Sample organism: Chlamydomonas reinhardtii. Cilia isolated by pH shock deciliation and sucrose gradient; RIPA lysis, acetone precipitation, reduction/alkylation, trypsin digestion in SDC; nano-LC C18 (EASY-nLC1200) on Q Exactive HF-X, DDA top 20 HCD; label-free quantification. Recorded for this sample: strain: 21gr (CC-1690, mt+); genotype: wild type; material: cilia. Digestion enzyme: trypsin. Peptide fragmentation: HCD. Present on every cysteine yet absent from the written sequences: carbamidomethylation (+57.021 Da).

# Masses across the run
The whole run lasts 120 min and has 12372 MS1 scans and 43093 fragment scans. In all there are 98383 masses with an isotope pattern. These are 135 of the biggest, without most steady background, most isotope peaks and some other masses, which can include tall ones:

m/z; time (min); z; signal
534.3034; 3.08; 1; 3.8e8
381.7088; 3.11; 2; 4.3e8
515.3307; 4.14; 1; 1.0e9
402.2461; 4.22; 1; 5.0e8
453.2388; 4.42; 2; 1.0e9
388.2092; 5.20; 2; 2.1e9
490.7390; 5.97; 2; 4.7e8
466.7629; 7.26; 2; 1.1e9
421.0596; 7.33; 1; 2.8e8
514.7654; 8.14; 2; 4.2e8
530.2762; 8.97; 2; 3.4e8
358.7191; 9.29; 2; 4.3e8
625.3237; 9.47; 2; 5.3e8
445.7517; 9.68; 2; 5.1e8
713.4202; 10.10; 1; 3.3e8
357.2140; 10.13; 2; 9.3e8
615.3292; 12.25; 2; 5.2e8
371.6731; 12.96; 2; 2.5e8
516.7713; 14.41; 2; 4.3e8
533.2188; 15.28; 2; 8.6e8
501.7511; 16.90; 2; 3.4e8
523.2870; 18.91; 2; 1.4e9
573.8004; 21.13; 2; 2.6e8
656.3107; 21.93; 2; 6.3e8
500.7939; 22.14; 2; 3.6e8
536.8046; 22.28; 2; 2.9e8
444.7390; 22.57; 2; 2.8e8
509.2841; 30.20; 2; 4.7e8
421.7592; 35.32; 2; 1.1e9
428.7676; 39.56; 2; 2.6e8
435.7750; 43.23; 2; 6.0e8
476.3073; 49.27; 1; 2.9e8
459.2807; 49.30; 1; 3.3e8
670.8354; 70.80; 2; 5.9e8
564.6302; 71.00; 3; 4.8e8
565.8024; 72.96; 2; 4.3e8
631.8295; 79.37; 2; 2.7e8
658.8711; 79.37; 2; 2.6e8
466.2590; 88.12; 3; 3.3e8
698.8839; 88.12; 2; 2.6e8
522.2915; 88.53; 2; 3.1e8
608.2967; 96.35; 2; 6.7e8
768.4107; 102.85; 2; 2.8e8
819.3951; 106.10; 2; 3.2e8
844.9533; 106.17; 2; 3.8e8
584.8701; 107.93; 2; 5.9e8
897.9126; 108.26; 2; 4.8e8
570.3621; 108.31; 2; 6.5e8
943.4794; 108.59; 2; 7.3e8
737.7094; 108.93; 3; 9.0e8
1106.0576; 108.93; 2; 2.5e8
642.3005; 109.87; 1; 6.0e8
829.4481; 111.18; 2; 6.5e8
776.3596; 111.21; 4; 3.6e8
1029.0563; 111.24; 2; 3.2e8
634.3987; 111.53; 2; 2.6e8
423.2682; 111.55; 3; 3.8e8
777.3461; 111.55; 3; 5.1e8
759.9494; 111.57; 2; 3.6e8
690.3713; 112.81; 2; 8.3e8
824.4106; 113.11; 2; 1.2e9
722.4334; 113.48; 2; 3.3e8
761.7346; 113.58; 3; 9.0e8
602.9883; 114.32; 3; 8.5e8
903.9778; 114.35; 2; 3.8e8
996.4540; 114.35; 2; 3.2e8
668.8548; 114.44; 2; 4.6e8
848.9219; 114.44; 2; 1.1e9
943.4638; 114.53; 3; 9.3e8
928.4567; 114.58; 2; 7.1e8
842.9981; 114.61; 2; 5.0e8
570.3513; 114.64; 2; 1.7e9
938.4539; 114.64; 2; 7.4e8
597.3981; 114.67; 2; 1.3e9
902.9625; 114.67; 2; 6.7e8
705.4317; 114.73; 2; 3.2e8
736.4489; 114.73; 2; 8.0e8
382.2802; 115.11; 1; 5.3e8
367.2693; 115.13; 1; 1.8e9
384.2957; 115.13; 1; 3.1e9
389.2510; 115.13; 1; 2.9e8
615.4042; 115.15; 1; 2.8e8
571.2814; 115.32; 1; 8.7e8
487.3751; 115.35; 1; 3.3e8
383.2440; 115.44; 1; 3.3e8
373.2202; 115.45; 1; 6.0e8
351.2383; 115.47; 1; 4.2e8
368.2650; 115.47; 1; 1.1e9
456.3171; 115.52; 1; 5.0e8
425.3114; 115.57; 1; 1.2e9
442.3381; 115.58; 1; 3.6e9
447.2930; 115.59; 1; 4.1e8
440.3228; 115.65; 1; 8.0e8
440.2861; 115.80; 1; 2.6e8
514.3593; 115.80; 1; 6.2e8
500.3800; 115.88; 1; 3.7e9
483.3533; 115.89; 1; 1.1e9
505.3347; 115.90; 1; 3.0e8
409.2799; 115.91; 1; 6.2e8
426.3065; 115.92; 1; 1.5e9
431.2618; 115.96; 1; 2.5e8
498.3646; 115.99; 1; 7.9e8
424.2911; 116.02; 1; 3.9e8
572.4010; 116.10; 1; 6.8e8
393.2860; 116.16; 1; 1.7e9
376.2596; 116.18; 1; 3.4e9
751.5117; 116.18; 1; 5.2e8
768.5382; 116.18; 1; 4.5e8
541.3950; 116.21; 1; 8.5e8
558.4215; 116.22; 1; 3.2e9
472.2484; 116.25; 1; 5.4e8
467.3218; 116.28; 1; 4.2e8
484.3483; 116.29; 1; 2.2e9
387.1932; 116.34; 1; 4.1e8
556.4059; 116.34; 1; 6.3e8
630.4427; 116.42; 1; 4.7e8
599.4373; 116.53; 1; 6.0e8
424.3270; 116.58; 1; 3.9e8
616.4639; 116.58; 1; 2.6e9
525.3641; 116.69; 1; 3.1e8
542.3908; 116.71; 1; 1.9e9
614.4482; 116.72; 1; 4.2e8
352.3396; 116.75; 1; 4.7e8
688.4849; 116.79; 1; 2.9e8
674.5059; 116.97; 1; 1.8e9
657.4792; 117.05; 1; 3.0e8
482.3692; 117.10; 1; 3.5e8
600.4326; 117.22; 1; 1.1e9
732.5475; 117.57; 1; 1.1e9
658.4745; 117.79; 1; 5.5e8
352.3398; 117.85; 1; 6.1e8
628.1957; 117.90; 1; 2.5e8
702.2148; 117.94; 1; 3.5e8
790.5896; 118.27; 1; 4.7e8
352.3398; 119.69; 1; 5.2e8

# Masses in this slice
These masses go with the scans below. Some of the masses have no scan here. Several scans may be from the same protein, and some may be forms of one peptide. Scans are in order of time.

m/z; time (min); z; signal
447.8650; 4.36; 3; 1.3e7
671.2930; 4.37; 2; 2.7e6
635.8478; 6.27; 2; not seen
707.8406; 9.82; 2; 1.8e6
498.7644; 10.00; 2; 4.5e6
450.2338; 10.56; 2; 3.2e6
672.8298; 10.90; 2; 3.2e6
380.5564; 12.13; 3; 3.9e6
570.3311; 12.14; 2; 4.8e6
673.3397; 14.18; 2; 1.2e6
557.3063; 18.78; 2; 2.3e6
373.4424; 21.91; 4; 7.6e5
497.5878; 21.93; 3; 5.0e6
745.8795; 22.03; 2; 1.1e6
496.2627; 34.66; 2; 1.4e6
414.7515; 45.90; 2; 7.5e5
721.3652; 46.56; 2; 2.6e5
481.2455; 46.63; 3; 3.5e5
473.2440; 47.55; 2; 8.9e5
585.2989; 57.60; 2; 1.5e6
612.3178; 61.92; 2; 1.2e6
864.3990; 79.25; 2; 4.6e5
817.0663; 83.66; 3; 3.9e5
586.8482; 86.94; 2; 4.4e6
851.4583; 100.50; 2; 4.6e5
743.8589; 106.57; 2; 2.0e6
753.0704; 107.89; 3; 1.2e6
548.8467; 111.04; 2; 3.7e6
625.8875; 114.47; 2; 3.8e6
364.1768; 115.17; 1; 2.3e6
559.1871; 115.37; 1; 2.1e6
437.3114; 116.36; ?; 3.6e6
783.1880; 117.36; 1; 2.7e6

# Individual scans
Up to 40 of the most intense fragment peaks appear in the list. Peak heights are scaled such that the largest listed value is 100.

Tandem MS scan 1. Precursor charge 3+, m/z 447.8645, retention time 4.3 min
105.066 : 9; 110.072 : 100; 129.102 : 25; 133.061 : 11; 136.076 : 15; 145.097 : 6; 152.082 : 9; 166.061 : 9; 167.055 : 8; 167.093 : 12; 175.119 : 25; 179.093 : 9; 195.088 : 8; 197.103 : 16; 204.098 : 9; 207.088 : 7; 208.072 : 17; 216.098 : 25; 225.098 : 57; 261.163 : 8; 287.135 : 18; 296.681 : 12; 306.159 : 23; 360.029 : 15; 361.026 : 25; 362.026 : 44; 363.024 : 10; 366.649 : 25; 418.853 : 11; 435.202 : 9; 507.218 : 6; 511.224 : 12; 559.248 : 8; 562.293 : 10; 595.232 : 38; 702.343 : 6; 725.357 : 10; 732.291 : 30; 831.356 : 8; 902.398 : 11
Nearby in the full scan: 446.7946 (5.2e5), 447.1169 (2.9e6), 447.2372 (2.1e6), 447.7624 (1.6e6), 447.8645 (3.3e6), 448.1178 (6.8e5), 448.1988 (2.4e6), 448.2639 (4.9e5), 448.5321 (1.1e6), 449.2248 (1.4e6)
Rank 1: SHSQAVHCEMR (prob. 99%)
Matched peaks:
110.07  immonium H
175.12  y1
197.10  a2
207.09  b2-H2O
216.10  internal SQ
225.10  b2
287.14  internal SQA
306.16  y2
366.65  y5 2+
418.85  y10 3+
435.20  y3
507.22  y8-NH3 2+
511.22  b5
559.25  y9 2+
595.23  y4
732.29  y5
831.36  y6
902.40  y7

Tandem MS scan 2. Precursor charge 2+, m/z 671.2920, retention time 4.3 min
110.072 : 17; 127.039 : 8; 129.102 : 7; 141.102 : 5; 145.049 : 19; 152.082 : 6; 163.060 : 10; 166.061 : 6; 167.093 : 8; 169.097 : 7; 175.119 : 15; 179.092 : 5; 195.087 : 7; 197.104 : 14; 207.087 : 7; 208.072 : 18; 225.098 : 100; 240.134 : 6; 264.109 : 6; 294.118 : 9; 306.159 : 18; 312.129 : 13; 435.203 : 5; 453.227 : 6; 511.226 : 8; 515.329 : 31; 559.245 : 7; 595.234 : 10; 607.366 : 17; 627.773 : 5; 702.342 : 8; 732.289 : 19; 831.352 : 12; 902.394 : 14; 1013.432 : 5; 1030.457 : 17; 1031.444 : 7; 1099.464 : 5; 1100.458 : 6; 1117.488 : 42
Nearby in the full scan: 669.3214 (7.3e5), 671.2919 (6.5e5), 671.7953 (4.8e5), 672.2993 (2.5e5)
The same neutral mass as scan 1, at another charge and at about the same time. Recurring here: that scan's y1, y2, y3, y4, y5, y6, y7 and y9 2+.
Rank 1: SHSQAVHCEMR (prob. 99%)
Matched peaks:
110.07  immonium H
175.12  y1
197.10  a2
207.09  b2-H2O
225.10  b2
294.12  b3-H2O
306.16  y2
312.13  b3
435.20  y3
511.23  b5
559.25  y9 2+
595.23  y4
627.77  y10 2+
732.29  y5
831.35  y6
902.39  y7
1013.43  y8-NH3
1030.46  y8
1099.46  y9-H2O
1100.46  y9-NH3
1117.49  y9

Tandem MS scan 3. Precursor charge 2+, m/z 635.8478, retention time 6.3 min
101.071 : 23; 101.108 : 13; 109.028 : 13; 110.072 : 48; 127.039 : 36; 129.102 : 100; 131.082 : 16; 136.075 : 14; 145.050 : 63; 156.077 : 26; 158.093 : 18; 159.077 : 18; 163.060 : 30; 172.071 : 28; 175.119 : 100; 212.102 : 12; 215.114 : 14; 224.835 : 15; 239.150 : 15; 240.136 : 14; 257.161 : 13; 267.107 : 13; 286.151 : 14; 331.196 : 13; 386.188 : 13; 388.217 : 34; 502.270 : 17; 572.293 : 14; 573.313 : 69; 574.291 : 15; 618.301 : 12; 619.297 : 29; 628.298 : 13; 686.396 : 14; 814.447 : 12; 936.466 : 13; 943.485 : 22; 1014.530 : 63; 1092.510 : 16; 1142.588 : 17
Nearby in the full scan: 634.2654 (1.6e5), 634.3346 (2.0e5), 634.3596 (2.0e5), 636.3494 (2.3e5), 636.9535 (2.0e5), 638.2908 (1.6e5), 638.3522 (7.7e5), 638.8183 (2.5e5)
Rank 1: KQAEQLAAGAQR (prob. 99%)
Matched peaks:
101.07  immonium Q
101.11  a1
158.09  y1-NH3
175.12  y1
239.15  b2-H2O
240.14  b2-NH3
257.16  b2
286.15  y2-NH3
502.27  y5
573.31  y6
686.40  y7
814.45  y8
943.49  y9
1014.53  y10
1142.59  y11

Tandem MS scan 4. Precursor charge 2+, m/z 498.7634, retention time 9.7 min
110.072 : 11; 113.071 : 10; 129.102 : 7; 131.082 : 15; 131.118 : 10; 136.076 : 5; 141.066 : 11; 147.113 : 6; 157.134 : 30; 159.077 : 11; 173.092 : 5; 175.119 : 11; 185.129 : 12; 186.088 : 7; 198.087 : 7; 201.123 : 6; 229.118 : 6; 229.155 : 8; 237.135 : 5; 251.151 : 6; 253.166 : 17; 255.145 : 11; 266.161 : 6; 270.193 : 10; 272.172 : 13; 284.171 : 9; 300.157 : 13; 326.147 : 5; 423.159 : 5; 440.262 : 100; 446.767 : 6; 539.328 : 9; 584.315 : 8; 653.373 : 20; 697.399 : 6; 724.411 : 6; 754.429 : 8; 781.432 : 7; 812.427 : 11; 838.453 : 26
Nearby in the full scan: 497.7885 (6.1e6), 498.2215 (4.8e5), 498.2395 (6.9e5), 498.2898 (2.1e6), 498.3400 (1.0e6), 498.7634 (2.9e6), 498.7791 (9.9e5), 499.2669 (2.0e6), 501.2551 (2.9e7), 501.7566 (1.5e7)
Rank 1: GTGGANVPAPR (prob. 99%)
Matched peaks:
131.08  a2
141.07  b2-H2O
159.08  b2
175.12  y1
186.09  internal AN
198.09  b3-H2O
255.15  y2-NH3
272.17  y2
326.15  b5-H2O
440.26  y4
539.33  y5
653.37  y6
724.41  y7
781.43  y8
838.45  y9

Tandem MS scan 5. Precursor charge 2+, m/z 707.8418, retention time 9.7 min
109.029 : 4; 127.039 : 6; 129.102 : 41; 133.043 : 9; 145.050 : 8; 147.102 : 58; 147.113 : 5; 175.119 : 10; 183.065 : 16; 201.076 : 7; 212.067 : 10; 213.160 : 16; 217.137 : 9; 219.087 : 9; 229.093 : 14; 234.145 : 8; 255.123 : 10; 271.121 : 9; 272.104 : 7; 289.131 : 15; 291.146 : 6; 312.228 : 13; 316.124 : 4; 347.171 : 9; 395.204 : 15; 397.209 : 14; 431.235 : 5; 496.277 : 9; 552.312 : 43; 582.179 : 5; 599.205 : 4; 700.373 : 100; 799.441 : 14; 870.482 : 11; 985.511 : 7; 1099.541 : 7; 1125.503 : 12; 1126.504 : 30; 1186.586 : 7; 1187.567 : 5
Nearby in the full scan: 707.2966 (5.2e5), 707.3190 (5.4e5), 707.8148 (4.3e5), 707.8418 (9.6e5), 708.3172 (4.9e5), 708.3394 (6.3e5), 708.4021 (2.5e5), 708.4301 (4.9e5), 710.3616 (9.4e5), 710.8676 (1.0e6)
Rank 1: NNSNDAVPATAAGGR (prob. 99%)
Matched peaks:
175.12  y1
212.07  b2-NH3
229.09  b2
316.12  b3
431.24  y5
599.21  b6-NH3
700.37  y8
799.44  y9
870.48  y10
985.51  y11
1099.54  y12
1126.50  b12
1186.59  y13

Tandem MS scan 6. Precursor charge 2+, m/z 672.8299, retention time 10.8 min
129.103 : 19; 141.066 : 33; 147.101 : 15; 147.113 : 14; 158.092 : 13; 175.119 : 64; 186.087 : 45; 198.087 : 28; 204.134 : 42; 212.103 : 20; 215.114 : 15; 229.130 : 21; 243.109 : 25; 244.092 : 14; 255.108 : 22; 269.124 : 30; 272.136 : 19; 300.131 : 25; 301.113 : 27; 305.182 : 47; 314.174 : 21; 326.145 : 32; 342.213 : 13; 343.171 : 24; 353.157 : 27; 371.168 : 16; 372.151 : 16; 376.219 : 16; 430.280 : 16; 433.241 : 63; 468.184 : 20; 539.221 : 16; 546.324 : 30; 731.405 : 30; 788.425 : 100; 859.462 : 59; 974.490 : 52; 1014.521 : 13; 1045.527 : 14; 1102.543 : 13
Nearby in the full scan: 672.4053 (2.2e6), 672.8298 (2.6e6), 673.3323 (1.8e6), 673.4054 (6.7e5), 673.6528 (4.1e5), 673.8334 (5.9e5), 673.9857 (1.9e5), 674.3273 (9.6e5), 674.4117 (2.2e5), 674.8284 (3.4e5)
Rank 1: GGAGGADAGGGALGATGK (prob. 99%)
Matched peaks:
129.10  y1-H2O
147.11  y1
158.09  a3
186.09  b3
204.13  y2
215.11  a4
243.11  b4
244.09  internal GAD
272.14  a5
300.13  b5
301.11  internal GGAD
305.18  y3
343.17  a6
353.16  b6-H2O
371.17  b6
376.22  y4
433.24  y5
468.18  b7-H2O
539.22  b8-H2O
546.32  y6
731.41  y9
788.43  y10
859.46  y11
974.49  y12
1045.53  y13
1102.54  y14

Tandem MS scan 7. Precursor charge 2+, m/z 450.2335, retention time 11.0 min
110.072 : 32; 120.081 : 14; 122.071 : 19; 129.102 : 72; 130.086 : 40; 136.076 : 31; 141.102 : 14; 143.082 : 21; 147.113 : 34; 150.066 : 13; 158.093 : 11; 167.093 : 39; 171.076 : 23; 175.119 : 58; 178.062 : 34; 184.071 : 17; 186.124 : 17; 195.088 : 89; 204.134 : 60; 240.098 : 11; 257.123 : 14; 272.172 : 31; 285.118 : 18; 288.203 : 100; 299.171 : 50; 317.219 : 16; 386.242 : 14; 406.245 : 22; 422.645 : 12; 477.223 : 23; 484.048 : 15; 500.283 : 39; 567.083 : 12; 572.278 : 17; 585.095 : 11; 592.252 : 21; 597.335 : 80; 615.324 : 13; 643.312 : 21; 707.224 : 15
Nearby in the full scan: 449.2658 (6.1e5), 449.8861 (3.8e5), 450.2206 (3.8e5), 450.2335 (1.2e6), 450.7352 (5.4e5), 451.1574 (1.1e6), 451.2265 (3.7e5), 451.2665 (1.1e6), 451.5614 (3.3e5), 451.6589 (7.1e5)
Rank 1: GGSTPPDLR (prob. 99%)
Matched peaks:
158.09  y1-NH3
175.12  y1
184.07  b3-H2O
285.12  b4-H2O
288.20  y2
299.17  y5 2+
500.28  y4
597.34  y5

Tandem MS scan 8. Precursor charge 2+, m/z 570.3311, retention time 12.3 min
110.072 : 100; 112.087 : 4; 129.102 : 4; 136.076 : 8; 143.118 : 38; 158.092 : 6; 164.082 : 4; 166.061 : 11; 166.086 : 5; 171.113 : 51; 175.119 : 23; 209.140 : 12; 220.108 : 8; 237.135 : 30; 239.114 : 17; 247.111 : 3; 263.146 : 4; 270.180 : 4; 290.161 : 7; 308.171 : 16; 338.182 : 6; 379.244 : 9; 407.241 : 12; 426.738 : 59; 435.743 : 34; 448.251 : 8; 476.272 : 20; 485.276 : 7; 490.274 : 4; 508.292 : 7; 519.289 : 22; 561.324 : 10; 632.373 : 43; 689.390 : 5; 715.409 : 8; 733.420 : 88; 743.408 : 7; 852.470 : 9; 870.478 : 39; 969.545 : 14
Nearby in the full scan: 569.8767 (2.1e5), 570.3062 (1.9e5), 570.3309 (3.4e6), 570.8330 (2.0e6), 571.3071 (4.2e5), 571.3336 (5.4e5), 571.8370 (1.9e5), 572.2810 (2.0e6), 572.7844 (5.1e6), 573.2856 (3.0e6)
Rank 1: AVVHTLATTAR (prob. 99%)
Matched peaks:
110.07  immonium H
112.09  immonium R-NH3
143.12  a2
158.09  y1-NH3
171.11  b2
175.12  y1
209.14  internal VH-CO
237.14  internal VH
239.11  internal HT
270.18  b3
338.18  internal VHT
379.24  a4
407.24  b4
426.74  y8-H2O 2+
435.74  y8 2+
448.25  y4
476.27  y9-H2O 2+
485.28  y9 2+
490.27  b5-H2O
508.29  b5
519.29  y5
561.32  precursor-H2O 2+
632.37  y6
715.41  y7-H2O
733.42  y7
852.47  y8-H2O
870.48  y8
969.55  y9

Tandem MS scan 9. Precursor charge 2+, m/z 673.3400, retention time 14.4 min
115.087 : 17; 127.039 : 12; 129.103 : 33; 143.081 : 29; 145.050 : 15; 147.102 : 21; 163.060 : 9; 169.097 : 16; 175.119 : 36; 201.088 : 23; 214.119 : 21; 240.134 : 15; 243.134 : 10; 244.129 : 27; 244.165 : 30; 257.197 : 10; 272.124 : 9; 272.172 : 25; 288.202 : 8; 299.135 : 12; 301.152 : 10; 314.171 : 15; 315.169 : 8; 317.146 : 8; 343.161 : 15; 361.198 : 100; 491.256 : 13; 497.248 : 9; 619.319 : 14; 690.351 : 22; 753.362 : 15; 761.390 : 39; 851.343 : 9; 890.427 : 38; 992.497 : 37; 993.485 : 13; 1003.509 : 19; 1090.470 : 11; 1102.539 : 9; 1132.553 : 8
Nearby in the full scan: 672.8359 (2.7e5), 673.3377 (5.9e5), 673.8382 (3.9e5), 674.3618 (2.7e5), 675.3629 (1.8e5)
Rank 1: AAAELEAAQSTQR (prob. 99%)
Matched peaks:
115.09  a2
143.08  b2
175.12  y1
214.12  b3
272.12  internal AAE
299.14  internal QST-H2O
314.17  internal AEL
317.15  internal QST
343.16  b4
491.26  y4
619.32  y5
690.35  y6
761.39  y7
890.43  y8
1003.51  y9
1132.55  y10

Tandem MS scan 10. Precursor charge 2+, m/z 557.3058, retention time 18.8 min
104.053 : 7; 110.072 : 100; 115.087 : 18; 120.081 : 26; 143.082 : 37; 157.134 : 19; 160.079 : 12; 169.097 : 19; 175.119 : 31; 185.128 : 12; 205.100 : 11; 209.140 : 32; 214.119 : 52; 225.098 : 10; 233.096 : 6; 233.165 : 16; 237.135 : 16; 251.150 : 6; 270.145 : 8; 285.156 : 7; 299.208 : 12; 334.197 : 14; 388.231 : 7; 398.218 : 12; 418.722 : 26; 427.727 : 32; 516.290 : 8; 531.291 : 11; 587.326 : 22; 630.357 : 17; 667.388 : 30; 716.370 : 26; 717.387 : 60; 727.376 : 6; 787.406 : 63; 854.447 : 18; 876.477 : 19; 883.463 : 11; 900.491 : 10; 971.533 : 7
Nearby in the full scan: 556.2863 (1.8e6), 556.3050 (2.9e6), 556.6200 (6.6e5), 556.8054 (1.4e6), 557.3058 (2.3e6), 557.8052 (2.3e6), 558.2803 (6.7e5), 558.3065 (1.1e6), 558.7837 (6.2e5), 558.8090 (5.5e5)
Rank 1: AAAIAEAQAAAR (prob. 99%)
Matched peaks:
115.09  a2
143.08  b2
175.12  y1
214.12  b3
388.23  y4
516.29  y5
587.33  y6
716.37  y7
787.41  y8
883.46  y9-NH3
900.49  y9
971.53  y10

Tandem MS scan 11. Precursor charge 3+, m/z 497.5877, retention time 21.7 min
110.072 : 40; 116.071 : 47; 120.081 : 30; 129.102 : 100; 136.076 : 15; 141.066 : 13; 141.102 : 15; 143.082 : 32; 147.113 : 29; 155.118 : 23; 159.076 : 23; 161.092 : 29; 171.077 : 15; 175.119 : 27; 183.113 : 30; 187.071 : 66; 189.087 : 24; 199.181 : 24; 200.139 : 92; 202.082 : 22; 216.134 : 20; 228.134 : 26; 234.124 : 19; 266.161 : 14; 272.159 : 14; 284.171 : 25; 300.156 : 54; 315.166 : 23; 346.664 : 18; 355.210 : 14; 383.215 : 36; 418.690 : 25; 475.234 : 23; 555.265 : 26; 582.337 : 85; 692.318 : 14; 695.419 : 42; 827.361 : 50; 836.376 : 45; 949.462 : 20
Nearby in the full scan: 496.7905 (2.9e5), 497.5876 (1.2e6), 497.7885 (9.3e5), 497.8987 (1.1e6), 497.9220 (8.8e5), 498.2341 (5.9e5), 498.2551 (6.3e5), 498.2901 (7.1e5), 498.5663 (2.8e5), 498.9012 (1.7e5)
Rank 1: NLNSLIGSHGDHAR (prob. 99%)
Matched peaks:
110.07  immonium H
175.12  y1
200.14  a2
228.13  b2
315.17  internal LNS
346.66  y6 2+
383.22  y3
418.69  y8 2+
475.23  y9 2+
555.27  y5
692.32  y6
836.38  y8
949.46  y9

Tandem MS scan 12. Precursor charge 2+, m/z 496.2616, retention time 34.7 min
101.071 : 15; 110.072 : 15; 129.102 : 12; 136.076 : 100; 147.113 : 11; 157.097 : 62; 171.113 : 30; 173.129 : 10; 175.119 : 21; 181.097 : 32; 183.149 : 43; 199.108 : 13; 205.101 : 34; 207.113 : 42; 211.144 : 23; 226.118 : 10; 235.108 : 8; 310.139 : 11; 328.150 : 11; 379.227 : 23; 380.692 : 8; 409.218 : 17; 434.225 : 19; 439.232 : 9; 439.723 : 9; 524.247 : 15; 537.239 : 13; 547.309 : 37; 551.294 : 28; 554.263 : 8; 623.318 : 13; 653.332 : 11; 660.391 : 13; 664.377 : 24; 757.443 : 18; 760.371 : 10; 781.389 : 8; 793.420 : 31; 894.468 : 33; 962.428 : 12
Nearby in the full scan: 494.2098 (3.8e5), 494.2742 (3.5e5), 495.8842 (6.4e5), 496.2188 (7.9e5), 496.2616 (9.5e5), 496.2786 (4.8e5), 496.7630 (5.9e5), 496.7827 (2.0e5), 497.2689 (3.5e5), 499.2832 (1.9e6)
Rank 1: PTELGATFR (prob. 90%)
Matched peaks:
171.11  a2
175.12  y1
181.10  b2-H2O
199.11  b2
310.14  b3-H2O
328.15  b3
551.29  y5
664.38  y6
793.42  y7
894.47  y8
Another precursor seems to contribute: TMYQSDHVDFSR (3+, m/z 495.89): y3 409.22, y4 524.25, y5 623.32, y6 760.37, y8 962.43

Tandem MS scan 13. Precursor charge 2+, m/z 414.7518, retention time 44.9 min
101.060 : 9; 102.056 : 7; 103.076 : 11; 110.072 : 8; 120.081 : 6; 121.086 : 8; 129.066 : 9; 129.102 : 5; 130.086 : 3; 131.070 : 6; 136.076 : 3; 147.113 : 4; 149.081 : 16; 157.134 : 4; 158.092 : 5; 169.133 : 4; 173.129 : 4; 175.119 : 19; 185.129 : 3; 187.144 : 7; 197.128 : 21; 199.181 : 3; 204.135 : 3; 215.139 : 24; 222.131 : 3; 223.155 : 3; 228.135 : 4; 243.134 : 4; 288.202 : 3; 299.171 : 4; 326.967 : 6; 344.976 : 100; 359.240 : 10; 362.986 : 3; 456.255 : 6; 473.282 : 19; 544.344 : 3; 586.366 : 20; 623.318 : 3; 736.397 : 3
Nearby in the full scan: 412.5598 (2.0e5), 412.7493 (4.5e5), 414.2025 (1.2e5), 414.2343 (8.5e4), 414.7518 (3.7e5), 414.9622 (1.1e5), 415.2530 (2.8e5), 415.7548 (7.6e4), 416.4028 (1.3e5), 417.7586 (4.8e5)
Rank 1: EILNALR (prob. 90%)
Matched peaks:
102.06  a1
158.09  y1-NH3
175.12  y1
215.14  a2
243.13  b2
288.20  y2
299.17  internal LNA
359.24  y3
456.26  y4-NH3
473.28  y4
586.37  y5

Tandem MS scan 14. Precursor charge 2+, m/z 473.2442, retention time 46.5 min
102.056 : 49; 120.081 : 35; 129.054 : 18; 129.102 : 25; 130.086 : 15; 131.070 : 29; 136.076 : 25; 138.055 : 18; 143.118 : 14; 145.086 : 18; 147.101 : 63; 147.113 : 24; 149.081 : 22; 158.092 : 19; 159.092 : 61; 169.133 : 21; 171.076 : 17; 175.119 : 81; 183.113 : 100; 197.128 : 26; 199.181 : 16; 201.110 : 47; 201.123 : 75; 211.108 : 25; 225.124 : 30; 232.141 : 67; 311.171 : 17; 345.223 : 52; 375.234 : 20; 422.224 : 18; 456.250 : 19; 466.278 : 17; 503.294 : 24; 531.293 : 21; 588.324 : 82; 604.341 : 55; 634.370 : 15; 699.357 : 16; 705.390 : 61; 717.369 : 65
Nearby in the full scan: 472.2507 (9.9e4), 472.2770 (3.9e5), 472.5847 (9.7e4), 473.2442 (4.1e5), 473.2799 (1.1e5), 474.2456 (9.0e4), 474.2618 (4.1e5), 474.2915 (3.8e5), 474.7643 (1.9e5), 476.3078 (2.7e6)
Rank 1: EVEGWLGR (prob. 98%)
Matched peaks:
102.06  a1
158.09  y1-NH3
159.09  immonium W
175.12  y1
201.12  a2
211.11  b2-H2O
232.14  y2
345.22  y3
588.32  y5
699.36  y6-H2O
717.37  y6

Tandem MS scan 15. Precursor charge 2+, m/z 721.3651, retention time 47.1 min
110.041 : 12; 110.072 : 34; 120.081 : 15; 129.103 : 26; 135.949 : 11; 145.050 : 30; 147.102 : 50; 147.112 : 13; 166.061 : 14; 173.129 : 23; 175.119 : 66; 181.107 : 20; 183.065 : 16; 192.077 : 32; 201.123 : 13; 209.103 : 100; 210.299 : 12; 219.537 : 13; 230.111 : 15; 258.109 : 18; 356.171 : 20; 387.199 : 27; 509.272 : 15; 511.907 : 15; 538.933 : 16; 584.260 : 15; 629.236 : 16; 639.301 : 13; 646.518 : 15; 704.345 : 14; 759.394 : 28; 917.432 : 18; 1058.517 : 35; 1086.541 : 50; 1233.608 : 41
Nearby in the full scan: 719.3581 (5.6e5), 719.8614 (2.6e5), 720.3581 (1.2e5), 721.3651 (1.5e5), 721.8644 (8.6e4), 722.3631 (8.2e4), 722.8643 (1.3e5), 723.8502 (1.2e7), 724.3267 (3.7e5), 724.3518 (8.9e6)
Rank 1: AHFNNVVADEVAR (prob. 90%)
Matched peaks:
110.07  immonium H
120.08  immonium F
175.12  y1
181.11  a2
209.10  b2
356.17  b3
584.26  b5
759.39  y7
1086.54  y10
1233.61  y11

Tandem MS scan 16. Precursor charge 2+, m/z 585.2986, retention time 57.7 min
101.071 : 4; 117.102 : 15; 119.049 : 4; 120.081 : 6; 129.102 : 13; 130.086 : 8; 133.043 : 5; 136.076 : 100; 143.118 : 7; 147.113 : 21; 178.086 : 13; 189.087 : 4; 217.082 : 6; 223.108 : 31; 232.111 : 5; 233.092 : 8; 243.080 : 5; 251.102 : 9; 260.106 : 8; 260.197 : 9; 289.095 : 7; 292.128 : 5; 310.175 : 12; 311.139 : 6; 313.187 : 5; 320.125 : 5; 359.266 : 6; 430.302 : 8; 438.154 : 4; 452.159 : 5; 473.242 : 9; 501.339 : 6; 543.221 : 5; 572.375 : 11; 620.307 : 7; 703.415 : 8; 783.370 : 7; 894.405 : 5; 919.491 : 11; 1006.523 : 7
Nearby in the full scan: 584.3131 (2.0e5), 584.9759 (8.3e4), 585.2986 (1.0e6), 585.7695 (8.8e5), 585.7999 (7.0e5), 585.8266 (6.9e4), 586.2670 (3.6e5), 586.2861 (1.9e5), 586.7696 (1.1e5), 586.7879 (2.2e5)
Rank 1: YSSEMAAAVIK (prob. 99%)
Matched peaks:
129.10  y1-H2O
130.09  y1-NH3
136.08  immonium Y
147.11  y1
189.09  internal SE-CO
217.08  internal SE
223.11  a2
233.09  b2-H2O
251.10  b2
260.20  y2
313.19  internal AAAV
320.13  b3-H2O
359.27  y3
430.30  y4
501.34  y5
572.38  y6
703.42  y7
919.49  y9
1006.52  y10

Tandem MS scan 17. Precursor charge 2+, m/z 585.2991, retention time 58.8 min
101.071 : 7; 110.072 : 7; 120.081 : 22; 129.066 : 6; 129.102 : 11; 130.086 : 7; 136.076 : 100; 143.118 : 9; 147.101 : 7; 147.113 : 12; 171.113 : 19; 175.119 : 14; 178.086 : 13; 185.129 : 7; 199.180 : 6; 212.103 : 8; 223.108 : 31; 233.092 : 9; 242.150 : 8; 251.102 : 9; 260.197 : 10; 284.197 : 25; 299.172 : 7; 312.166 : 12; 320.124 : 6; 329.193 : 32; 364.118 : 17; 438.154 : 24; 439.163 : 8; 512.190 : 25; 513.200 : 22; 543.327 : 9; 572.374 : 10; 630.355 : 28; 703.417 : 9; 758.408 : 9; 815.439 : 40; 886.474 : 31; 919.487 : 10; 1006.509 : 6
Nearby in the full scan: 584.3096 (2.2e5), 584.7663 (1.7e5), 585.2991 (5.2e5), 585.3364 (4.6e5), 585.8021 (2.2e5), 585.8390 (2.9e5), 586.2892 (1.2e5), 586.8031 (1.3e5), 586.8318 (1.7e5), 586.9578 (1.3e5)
Same precursor as scan 16. Shared peaks include scan 16's b2, y1, y2, y6, y7, y9 and y10.
Rank 1: YSSEMAAAVIK (prob. 99%)
Matched peaks:
129.10  y1-H2O
130.09  y1-NH3
136.08  immonium Y
147.11  y1
223.11  a2
233.09  b2-H2O
242.15  internal AAV
251.10  b2
260.20  y2
320.12  b3-H2O
572.37  y6
703.42  y7
815.44  y8-NH3
919.49  y9
1006.51  y10
Another precursor seems to contribute: LGLAGQSTLPGR (2+, m/z 585.34): b2 171.11, y1 175.12, b3 284.20, y3 329.19, y5 543.33, y6 630.36, y9 886.47

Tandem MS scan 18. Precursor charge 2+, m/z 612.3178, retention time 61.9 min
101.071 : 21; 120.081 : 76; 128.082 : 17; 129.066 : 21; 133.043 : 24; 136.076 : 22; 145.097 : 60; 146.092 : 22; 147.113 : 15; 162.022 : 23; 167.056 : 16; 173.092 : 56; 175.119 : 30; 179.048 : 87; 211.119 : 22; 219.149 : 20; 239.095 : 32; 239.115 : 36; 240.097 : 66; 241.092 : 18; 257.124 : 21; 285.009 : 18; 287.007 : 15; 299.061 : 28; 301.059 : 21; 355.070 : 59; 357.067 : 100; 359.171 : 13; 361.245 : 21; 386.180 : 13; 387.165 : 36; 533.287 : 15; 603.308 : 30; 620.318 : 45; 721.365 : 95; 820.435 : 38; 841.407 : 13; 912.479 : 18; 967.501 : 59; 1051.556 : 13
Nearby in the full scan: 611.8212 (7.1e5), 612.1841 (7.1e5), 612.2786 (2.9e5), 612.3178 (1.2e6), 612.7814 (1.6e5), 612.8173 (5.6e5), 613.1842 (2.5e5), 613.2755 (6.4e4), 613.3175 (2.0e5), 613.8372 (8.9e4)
Rank 1: QQFVTSGGLMR (prob. 99%)
Matched peaks:
101.07  a1
120.08  immonium F
175.12  y1
239.12  b2-H2O
240.10  b2-NH3
257.12  b2
386.18  b3-H2O
387.17  b3-NH3
533.29  y5
603.31  precursor-H2O 2+
620.32  y6
721.37  y7
820.44  y8
967.50  y9

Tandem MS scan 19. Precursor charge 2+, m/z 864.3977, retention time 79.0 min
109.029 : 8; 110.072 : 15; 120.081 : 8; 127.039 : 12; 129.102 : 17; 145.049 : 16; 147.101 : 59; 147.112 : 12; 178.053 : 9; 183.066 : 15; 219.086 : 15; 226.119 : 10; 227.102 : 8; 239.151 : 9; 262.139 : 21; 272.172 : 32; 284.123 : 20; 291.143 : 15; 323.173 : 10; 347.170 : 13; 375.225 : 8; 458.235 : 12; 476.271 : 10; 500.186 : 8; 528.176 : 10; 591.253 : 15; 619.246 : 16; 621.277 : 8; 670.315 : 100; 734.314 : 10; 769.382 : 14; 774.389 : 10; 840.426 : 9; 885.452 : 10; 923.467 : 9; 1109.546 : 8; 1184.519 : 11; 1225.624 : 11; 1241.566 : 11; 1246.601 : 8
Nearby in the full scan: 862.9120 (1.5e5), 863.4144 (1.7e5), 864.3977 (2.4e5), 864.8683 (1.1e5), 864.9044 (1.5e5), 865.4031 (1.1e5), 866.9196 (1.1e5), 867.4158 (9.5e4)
Rank 1: [-17.0265]-QSPDAHADFVNSTLDK (prob. 90%)
Matched peaks:
110.07  immonium H
120.08  immonium F
129.10  y1-H2O
147.11  y1
262.14  y2
375.23  y3
476.27  y4
591.25  a6
619.25  b6
1109.55  y10
1246.60  y11

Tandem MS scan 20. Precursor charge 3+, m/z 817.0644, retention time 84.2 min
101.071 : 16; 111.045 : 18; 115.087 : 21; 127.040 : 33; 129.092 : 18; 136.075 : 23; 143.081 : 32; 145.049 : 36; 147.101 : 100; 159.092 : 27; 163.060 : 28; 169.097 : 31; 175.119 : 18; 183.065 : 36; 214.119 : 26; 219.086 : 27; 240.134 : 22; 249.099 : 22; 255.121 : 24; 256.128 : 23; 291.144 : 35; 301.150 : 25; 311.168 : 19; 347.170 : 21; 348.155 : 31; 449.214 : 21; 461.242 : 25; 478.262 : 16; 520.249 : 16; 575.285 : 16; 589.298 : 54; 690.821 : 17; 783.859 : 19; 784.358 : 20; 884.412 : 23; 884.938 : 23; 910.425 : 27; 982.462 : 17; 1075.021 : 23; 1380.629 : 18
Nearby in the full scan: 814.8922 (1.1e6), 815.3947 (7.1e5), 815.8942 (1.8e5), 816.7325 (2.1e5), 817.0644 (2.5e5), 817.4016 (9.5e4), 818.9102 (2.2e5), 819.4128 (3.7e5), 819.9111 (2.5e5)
Rank 1: AAASPAAAASLWSSGPAAGHGGGGGGGAAR isolated at M+1 (prob. 90%)
Matched peaks:
115.09  a2
143.08  b2
159.09  immonium W
175.12  y1
214.12  b3
240.13  internal PAA
256.13  internal ASP
301.15  b4
311.17  internal PAAA
575.29  y15 2+
690.82  y18 2+
783.86  y19 2+
784.36  y19 2+ 13C
910.43  y12
1380.63  y18

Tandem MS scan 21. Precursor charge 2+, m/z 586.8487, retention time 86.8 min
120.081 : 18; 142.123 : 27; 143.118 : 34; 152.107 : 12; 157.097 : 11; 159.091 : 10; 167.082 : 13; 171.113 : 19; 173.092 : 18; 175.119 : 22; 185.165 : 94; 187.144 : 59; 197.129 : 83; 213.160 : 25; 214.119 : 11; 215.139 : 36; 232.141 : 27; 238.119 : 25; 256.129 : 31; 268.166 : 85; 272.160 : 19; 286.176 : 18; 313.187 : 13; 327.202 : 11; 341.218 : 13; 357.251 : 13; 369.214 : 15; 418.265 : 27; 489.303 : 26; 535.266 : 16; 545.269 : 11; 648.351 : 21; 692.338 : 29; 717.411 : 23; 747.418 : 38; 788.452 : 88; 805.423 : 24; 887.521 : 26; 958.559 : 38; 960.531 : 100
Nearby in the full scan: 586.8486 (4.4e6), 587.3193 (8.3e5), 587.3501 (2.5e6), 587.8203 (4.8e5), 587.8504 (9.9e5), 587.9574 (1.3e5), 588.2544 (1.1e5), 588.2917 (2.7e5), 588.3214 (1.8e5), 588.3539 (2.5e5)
Rank 1: LTAVAEVAGTLK (prob. 99%)
Matched peaks:
143.12  internal AV-CO
171.11  internal AV
173.09  internal TA
187.14  a2
197.13  b2-H2O
215.14  b2
268.17  b3-H2O
272.16  internal TAV
286.18  b3
418.27  y4
489.30  y5
717.41  y7
788.45  y8
887.52  y9
958.56  y10

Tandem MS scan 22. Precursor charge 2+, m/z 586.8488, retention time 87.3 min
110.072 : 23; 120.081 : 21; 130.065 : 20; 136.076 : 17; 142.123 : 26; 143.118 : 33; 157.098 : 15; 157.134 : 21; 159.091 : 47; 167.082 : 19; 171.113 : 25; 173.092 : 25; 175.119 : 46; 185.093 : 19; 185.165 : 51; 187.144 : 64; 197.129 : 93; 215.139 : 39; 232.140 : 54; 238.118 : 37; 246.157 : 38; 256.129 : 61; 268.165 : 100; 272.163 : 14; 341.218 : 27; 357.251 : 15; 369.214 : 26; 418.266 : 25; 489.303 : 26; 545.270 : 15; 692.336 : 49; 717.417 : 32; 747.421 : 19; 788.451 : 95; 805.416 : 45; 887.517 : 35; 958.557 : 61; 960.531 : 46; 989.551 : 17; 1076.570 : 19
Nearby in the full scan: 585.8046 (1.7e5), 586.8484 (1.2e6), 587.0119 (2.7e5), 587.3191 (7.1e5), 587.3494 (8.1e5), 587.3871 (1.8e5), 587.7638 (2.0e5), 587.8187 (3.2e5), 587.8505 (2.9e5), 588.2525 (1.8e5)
The same precursor as scan 21. Shared peaks include that scan's b2, y4, y5, y7, y8, y9 and y10.
Rank 1: LTAVAEVAGTLK (prob. 99%)
Matched peaks:
187.14  a2
197.13  b2-H2O
215.14  b2
268.17  b3-H2O
272.16  internal TAV
418.27  y4
489.30  y5
717.42  y7
788.45  y8
887.52  y9
958.56  y10

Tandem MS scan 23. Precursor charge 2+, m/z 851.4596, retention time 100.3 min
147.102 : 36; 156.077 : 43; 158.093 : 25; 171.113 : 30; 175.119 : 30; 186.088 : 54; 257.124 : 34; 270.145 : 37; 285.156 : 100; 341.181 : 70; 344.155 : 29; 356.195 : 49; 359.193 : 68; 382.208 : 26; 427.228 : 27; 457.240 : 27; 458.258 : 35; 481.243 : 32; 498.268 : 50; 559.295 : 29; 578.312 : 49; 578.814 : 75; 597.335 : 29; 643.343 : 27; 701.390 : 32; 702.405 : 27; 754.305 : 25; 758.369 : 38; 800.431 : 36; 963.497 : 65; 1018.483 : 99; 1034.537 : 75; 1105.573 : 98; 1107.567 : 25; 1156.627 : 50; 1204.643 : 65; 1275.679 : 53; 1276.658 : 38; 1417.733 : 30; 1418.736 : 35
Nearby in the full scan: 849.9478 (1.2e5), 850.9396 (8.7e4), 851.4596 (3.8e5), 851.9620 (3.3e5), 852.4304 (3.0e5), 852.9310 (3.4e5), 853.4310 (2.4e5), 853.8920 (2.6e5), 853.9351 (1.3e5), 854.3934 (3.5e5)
Rank 1: NAVAAAVAAYQLQQQR (prob. 99%)
Matched peaks:
158.09  a2
171.11  internal AV
175.12  y1
186.09  b2
257.12  internal QQ
285.16  b3
356.20  b4
427.23  b5
481.24  b6-NH3
498.27  b6
559.30  y4
597.34  b7
800.43  y6
963.50  y7
1034.54  y8
1105.57  y9
1204.64  y10
1275.68  y11

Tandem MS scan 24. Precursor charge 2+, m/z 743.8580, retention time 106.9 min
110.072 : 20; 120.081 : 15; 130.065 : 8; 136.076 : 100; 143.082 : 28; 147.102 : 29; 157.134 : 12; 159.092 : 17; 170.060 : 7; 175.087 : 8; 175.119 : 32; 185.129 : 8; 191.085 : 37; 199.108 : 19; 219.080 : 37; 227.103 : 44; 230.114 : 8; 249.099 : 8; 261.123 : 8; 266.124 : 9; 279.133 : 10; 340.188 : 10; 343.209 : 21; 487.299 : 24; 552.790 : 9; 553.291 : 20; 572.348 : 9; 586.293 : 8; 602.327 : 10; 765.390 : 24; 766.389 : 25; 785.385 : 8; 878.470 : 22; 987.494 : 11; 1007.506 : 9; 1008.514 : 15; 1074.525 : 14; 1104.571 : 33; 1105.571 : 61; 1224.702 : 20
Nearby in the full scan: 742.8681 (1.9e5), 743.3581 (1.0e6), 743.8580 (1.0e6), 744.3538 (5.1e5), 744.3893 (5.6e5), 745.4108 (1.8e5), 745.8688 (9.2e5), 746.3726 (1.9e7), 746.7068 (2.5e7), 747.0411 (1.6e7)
Rank 1: SMYPEIYDQALR isolated at M+1 (prob. 99%)
Matched peaks:
136.08  immonium Y
157.13  internal AL-CO
175.12  y1
185.13  internal AL
191.09  a2
199.11  internal PE-CO
219.08  b2
227.10  internal PE
261.12  internal YP
340.19  internal PEI
487.30  y4
552.79  y9 2+
553.29  y9 2+ 13C
602.33  y5
765.39  y6
766.39  y6 13C
878.47  y7
1104.57  y9
1105.57  y9 13C

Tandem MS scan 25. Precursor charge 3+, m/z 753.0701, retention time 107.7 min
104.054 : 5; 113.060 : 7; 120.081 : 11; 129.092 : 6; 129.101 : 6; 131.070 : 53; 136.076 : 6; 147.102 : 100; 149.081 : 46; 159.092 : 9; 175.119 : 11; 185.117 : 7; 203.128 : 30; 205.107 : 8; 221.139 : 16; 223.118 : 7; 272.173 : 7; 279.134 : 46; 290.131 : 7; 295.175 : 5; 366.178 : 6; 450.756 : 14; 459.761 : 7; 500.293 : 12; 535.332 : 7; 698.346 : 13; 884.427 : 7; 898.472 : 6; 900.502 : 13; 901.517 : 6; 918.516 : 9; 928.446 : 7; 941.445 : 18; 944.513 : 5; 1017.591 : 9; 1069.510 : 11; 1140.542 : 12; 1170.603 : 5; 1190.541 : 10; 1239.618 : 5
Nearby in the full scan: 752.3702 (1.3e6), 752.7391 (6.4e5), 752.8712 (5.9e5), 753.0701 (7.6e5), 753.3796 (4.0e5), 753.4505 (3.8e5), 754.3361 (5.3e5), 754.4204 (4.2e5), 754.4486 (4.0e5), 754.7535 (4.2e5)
Rank 1: RPPLAPGGATVVAQGWSYTATR isolated at M+1 (prob. 90%)
Matched peaks:
136.08  immonium Y
159.09  immonium W
175.12  y1
450.76  b10-H2O 2+
459.76  b10 2+
500.29  b11-H2O 2+
535.33  b5
698.35  y6
884.43  y7
900.50  b10-H2O
918.52  b10
941.45  y8
1017.59  b11
1069.51  y9
1140.54  y10
1239.62  y11

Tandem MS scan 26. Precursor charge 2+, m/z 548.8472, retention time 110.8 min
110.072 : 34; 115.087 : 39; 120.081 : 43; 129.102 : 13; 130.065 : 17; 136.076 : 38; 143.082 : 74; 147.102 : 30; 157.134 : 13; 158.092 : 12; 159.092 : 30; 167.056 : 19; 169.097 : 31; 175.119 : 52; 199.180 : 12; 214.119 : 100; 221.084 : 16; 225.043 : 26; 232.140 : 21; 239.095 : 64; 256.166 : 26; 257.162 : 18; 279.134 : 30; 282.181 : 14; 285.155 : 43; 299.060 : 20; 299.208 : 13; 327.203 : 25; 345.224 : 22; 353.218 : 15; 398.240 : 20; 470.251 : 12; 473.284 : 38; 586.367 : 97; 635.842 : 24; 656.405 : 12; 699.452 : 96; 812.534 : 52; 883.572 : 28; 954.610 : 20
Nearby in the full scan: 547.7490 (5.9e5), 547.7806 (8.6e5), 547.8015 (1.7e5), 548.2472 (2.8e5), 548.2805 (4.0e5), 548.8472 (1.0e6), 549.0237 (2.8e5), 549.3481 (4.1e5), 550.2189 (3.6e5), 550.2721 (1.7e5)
Rank 1: AAAALLLQLGR (prob. 99%)
Matched peaks:
115.09  a2
143.08  b2
158.09  y1-NH3
175.12  y1
214.12  b3
232.14  y2
256.17  internal AAL
257.16  a4
285.16  b4
327.20  internal AAAL
345.22  y3
398.24  b5
473.28  y4
586.37  y5
699.45  y6
812.53  y7
883.57  y8
954.61  y9

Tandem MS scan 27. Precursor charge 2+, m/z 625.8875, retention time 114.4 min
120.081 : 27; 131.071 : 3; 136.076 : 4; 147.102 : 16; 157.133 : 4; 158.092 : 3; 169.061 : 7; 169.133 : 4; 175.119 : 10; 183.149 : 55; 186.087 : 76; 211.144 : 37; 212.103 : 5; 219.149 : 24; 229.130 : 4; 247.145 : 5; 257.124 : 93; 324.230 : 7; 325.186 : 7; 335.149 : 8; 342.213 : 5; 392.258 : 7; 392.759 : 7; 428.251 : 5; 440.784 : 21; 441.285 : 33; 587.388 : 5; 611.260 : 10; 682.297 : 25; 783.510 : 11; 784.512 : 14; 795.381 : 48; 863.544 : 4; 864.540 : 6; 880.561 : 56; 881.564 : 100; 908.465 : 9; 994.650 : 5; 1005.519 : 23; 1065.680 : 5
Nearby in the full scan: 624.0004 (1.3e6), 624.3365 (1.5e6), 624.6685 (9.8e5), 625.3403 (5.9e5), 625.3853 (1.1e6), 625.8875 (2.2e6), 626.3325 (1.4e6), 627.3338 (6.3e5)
Rank 1: ANALPPVSLLVR isolated at M+1 (prob. 99%)
Matched peaks:
158.09  a2
169.06  b2-NH3
175.12  y1
186.09  b2
229.13  a3
257.12  b3
392.26  y7 2+
392.76  y7 2+ 13C
440.78  y8 2+
441.29  y8 2+ 13C
587.39  y5
783.51  y7
784.51  y7 13C
880.56  y8
881.56  y8 13C

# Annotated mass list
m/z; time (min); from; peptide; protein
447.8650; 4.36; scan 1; SHSQAVHCEMR; Flagellar associated protein (A0A2K3CT22)
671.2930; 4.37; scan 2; SHSQAVHCEMR; Flagellar associated protein (A0A2K3CT22)
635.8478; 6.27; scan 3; KQAEQLAAGAQR; Uncharacterized protein (A0A2K3DW89)
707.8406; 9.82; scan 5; NNSNDAVPATAAGGR; Flagellar associated protein (A0A2K3CT22)
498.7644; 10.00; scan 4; GTGGANVPAPR; Flagellar associated protein (A0A2K3CT22)
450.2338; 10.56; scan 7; GGSTPPDLR; Uncharacterized protein (A0A2K3D452)
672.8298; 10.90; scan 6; GGAGGADAGGGALGATGK; Uncharacterized protein (A0A2K3D452)
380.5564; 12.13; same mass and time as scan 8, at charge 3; AVVHTLATTAR; Uncharacterized protein (A0A2K3D452)
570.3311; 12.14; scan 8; AVVHTLATTAR; Uncharacterized protein (A0A2K3D452)
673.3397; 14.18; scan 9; AAAELEAAQSTQR; Uncharacterized protein (A0A2K3DW89)
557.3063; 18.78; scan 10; AAAIAEAQAAAR; Uncharacterized protein (A0A2K3DW89)
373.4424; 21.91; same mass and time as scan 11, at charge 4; NLNSLIGSHGDHAR; Uncharacterized protein (A0A2K3D452)
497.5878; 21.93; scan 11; NLNSLIGSHGDHAR; Uncharacterized protein (A0A2K3D452)
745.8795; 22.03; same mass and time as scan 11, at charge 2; NLNSLIGSHGDHAR; Uncharacterized protein (A0A2K3D452)
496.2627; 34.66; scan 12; PTELGATFR; Flagellar associated protein (A0A2K3CT22)
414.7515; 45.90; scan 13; EILNALR; Flagellar associated protein (A0A2K3CT22)
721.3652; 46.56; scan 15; AHFNNVVADEVAR; Uncharacterized protein (A0A2K3DW89)
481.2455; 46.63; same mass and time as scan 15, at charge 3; AHFNNVVADEVAR; Uncharacterized protein (A0A2K3DW89)
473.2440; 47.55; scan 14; EVEGWLGR; Flagellar associated protein (A0A2K3CT22)
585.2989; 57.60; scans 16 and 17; YSSEMAAAVIK; Uncharacterized protein (A0A2K3D452)
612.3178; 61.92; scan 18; QQFVTSGGLMR; Uncharacterized protein (A0A2K3D452)
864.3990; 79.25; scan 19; [-17.0265]-QSPDAHADFVNSTLDK; Flagellar associated protein (A0A2K3CT22)
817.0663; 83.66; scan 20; AAASPAAAASLWSSGPAAGHGGGGGGGAAR isolated at M+1; Uncharacterized protein (A0A2K3DW89)
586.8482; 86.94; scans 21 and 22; LTAVAEVAGTLK; Uncharacterized protein (A0A2K3D452)
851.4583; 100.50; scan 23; NAVAAAVAAYQLQQQR; Flagellar associated protein (A0A2K3CT22)
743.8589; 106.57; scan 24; SMYPEIYDQALR isolated at M+1; Flagellar associated protein (A0A2K3CT22)
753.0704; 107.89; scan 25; RPPLAPGGATVVAQGWSYTATR isolated at M+1; Flagellar associated protein (A0A2K3CT22)
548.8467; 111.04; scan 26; AAAALLLQLGR; Uncharacterized protein (A0A2K3D452)
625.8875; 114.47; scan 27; ANALPPVSLLVR isolated at M+1; Uncharacterized protein (A0A2K3D452)
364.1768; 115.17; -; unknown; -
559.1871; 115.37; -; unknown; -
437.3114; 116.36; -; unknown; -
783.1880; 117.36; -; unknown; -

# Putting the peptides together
- Scans 1, 2, 4, 5, 12, 13, 14, 19, 23, 24 and 25: 10 peptides of Flagellar associated protein (CHLRE_16g654150v5, A0A2K3CT22). These scans cover residues 2-10, 17-24, 48-63, 79-100, 147-161, 201-216, 250-261, 356-362, 375-385 and 472-482 of its 699 residues.
- Scans 3, 9, 10, 15 and 20: 5 peptides of Uncharacterized protein (CHLRE_03g159000v5, A0A2K3DW89). These scans cover residues 82-111, 485-497, 649-660, 814-825 and 1739-1751 of its 1798 residues.
- Scans 6, 7, 8, 11, 16, 17, 18, 21, 22, 26 and 27: 9 peptides of Uncharacterized protein (CHLRE_12g522150v5, A0A2K3D452). These scans cover residues 8-19, 168-181, 208-250, 295-305, 374-391 and 524-534 of its 571 residues.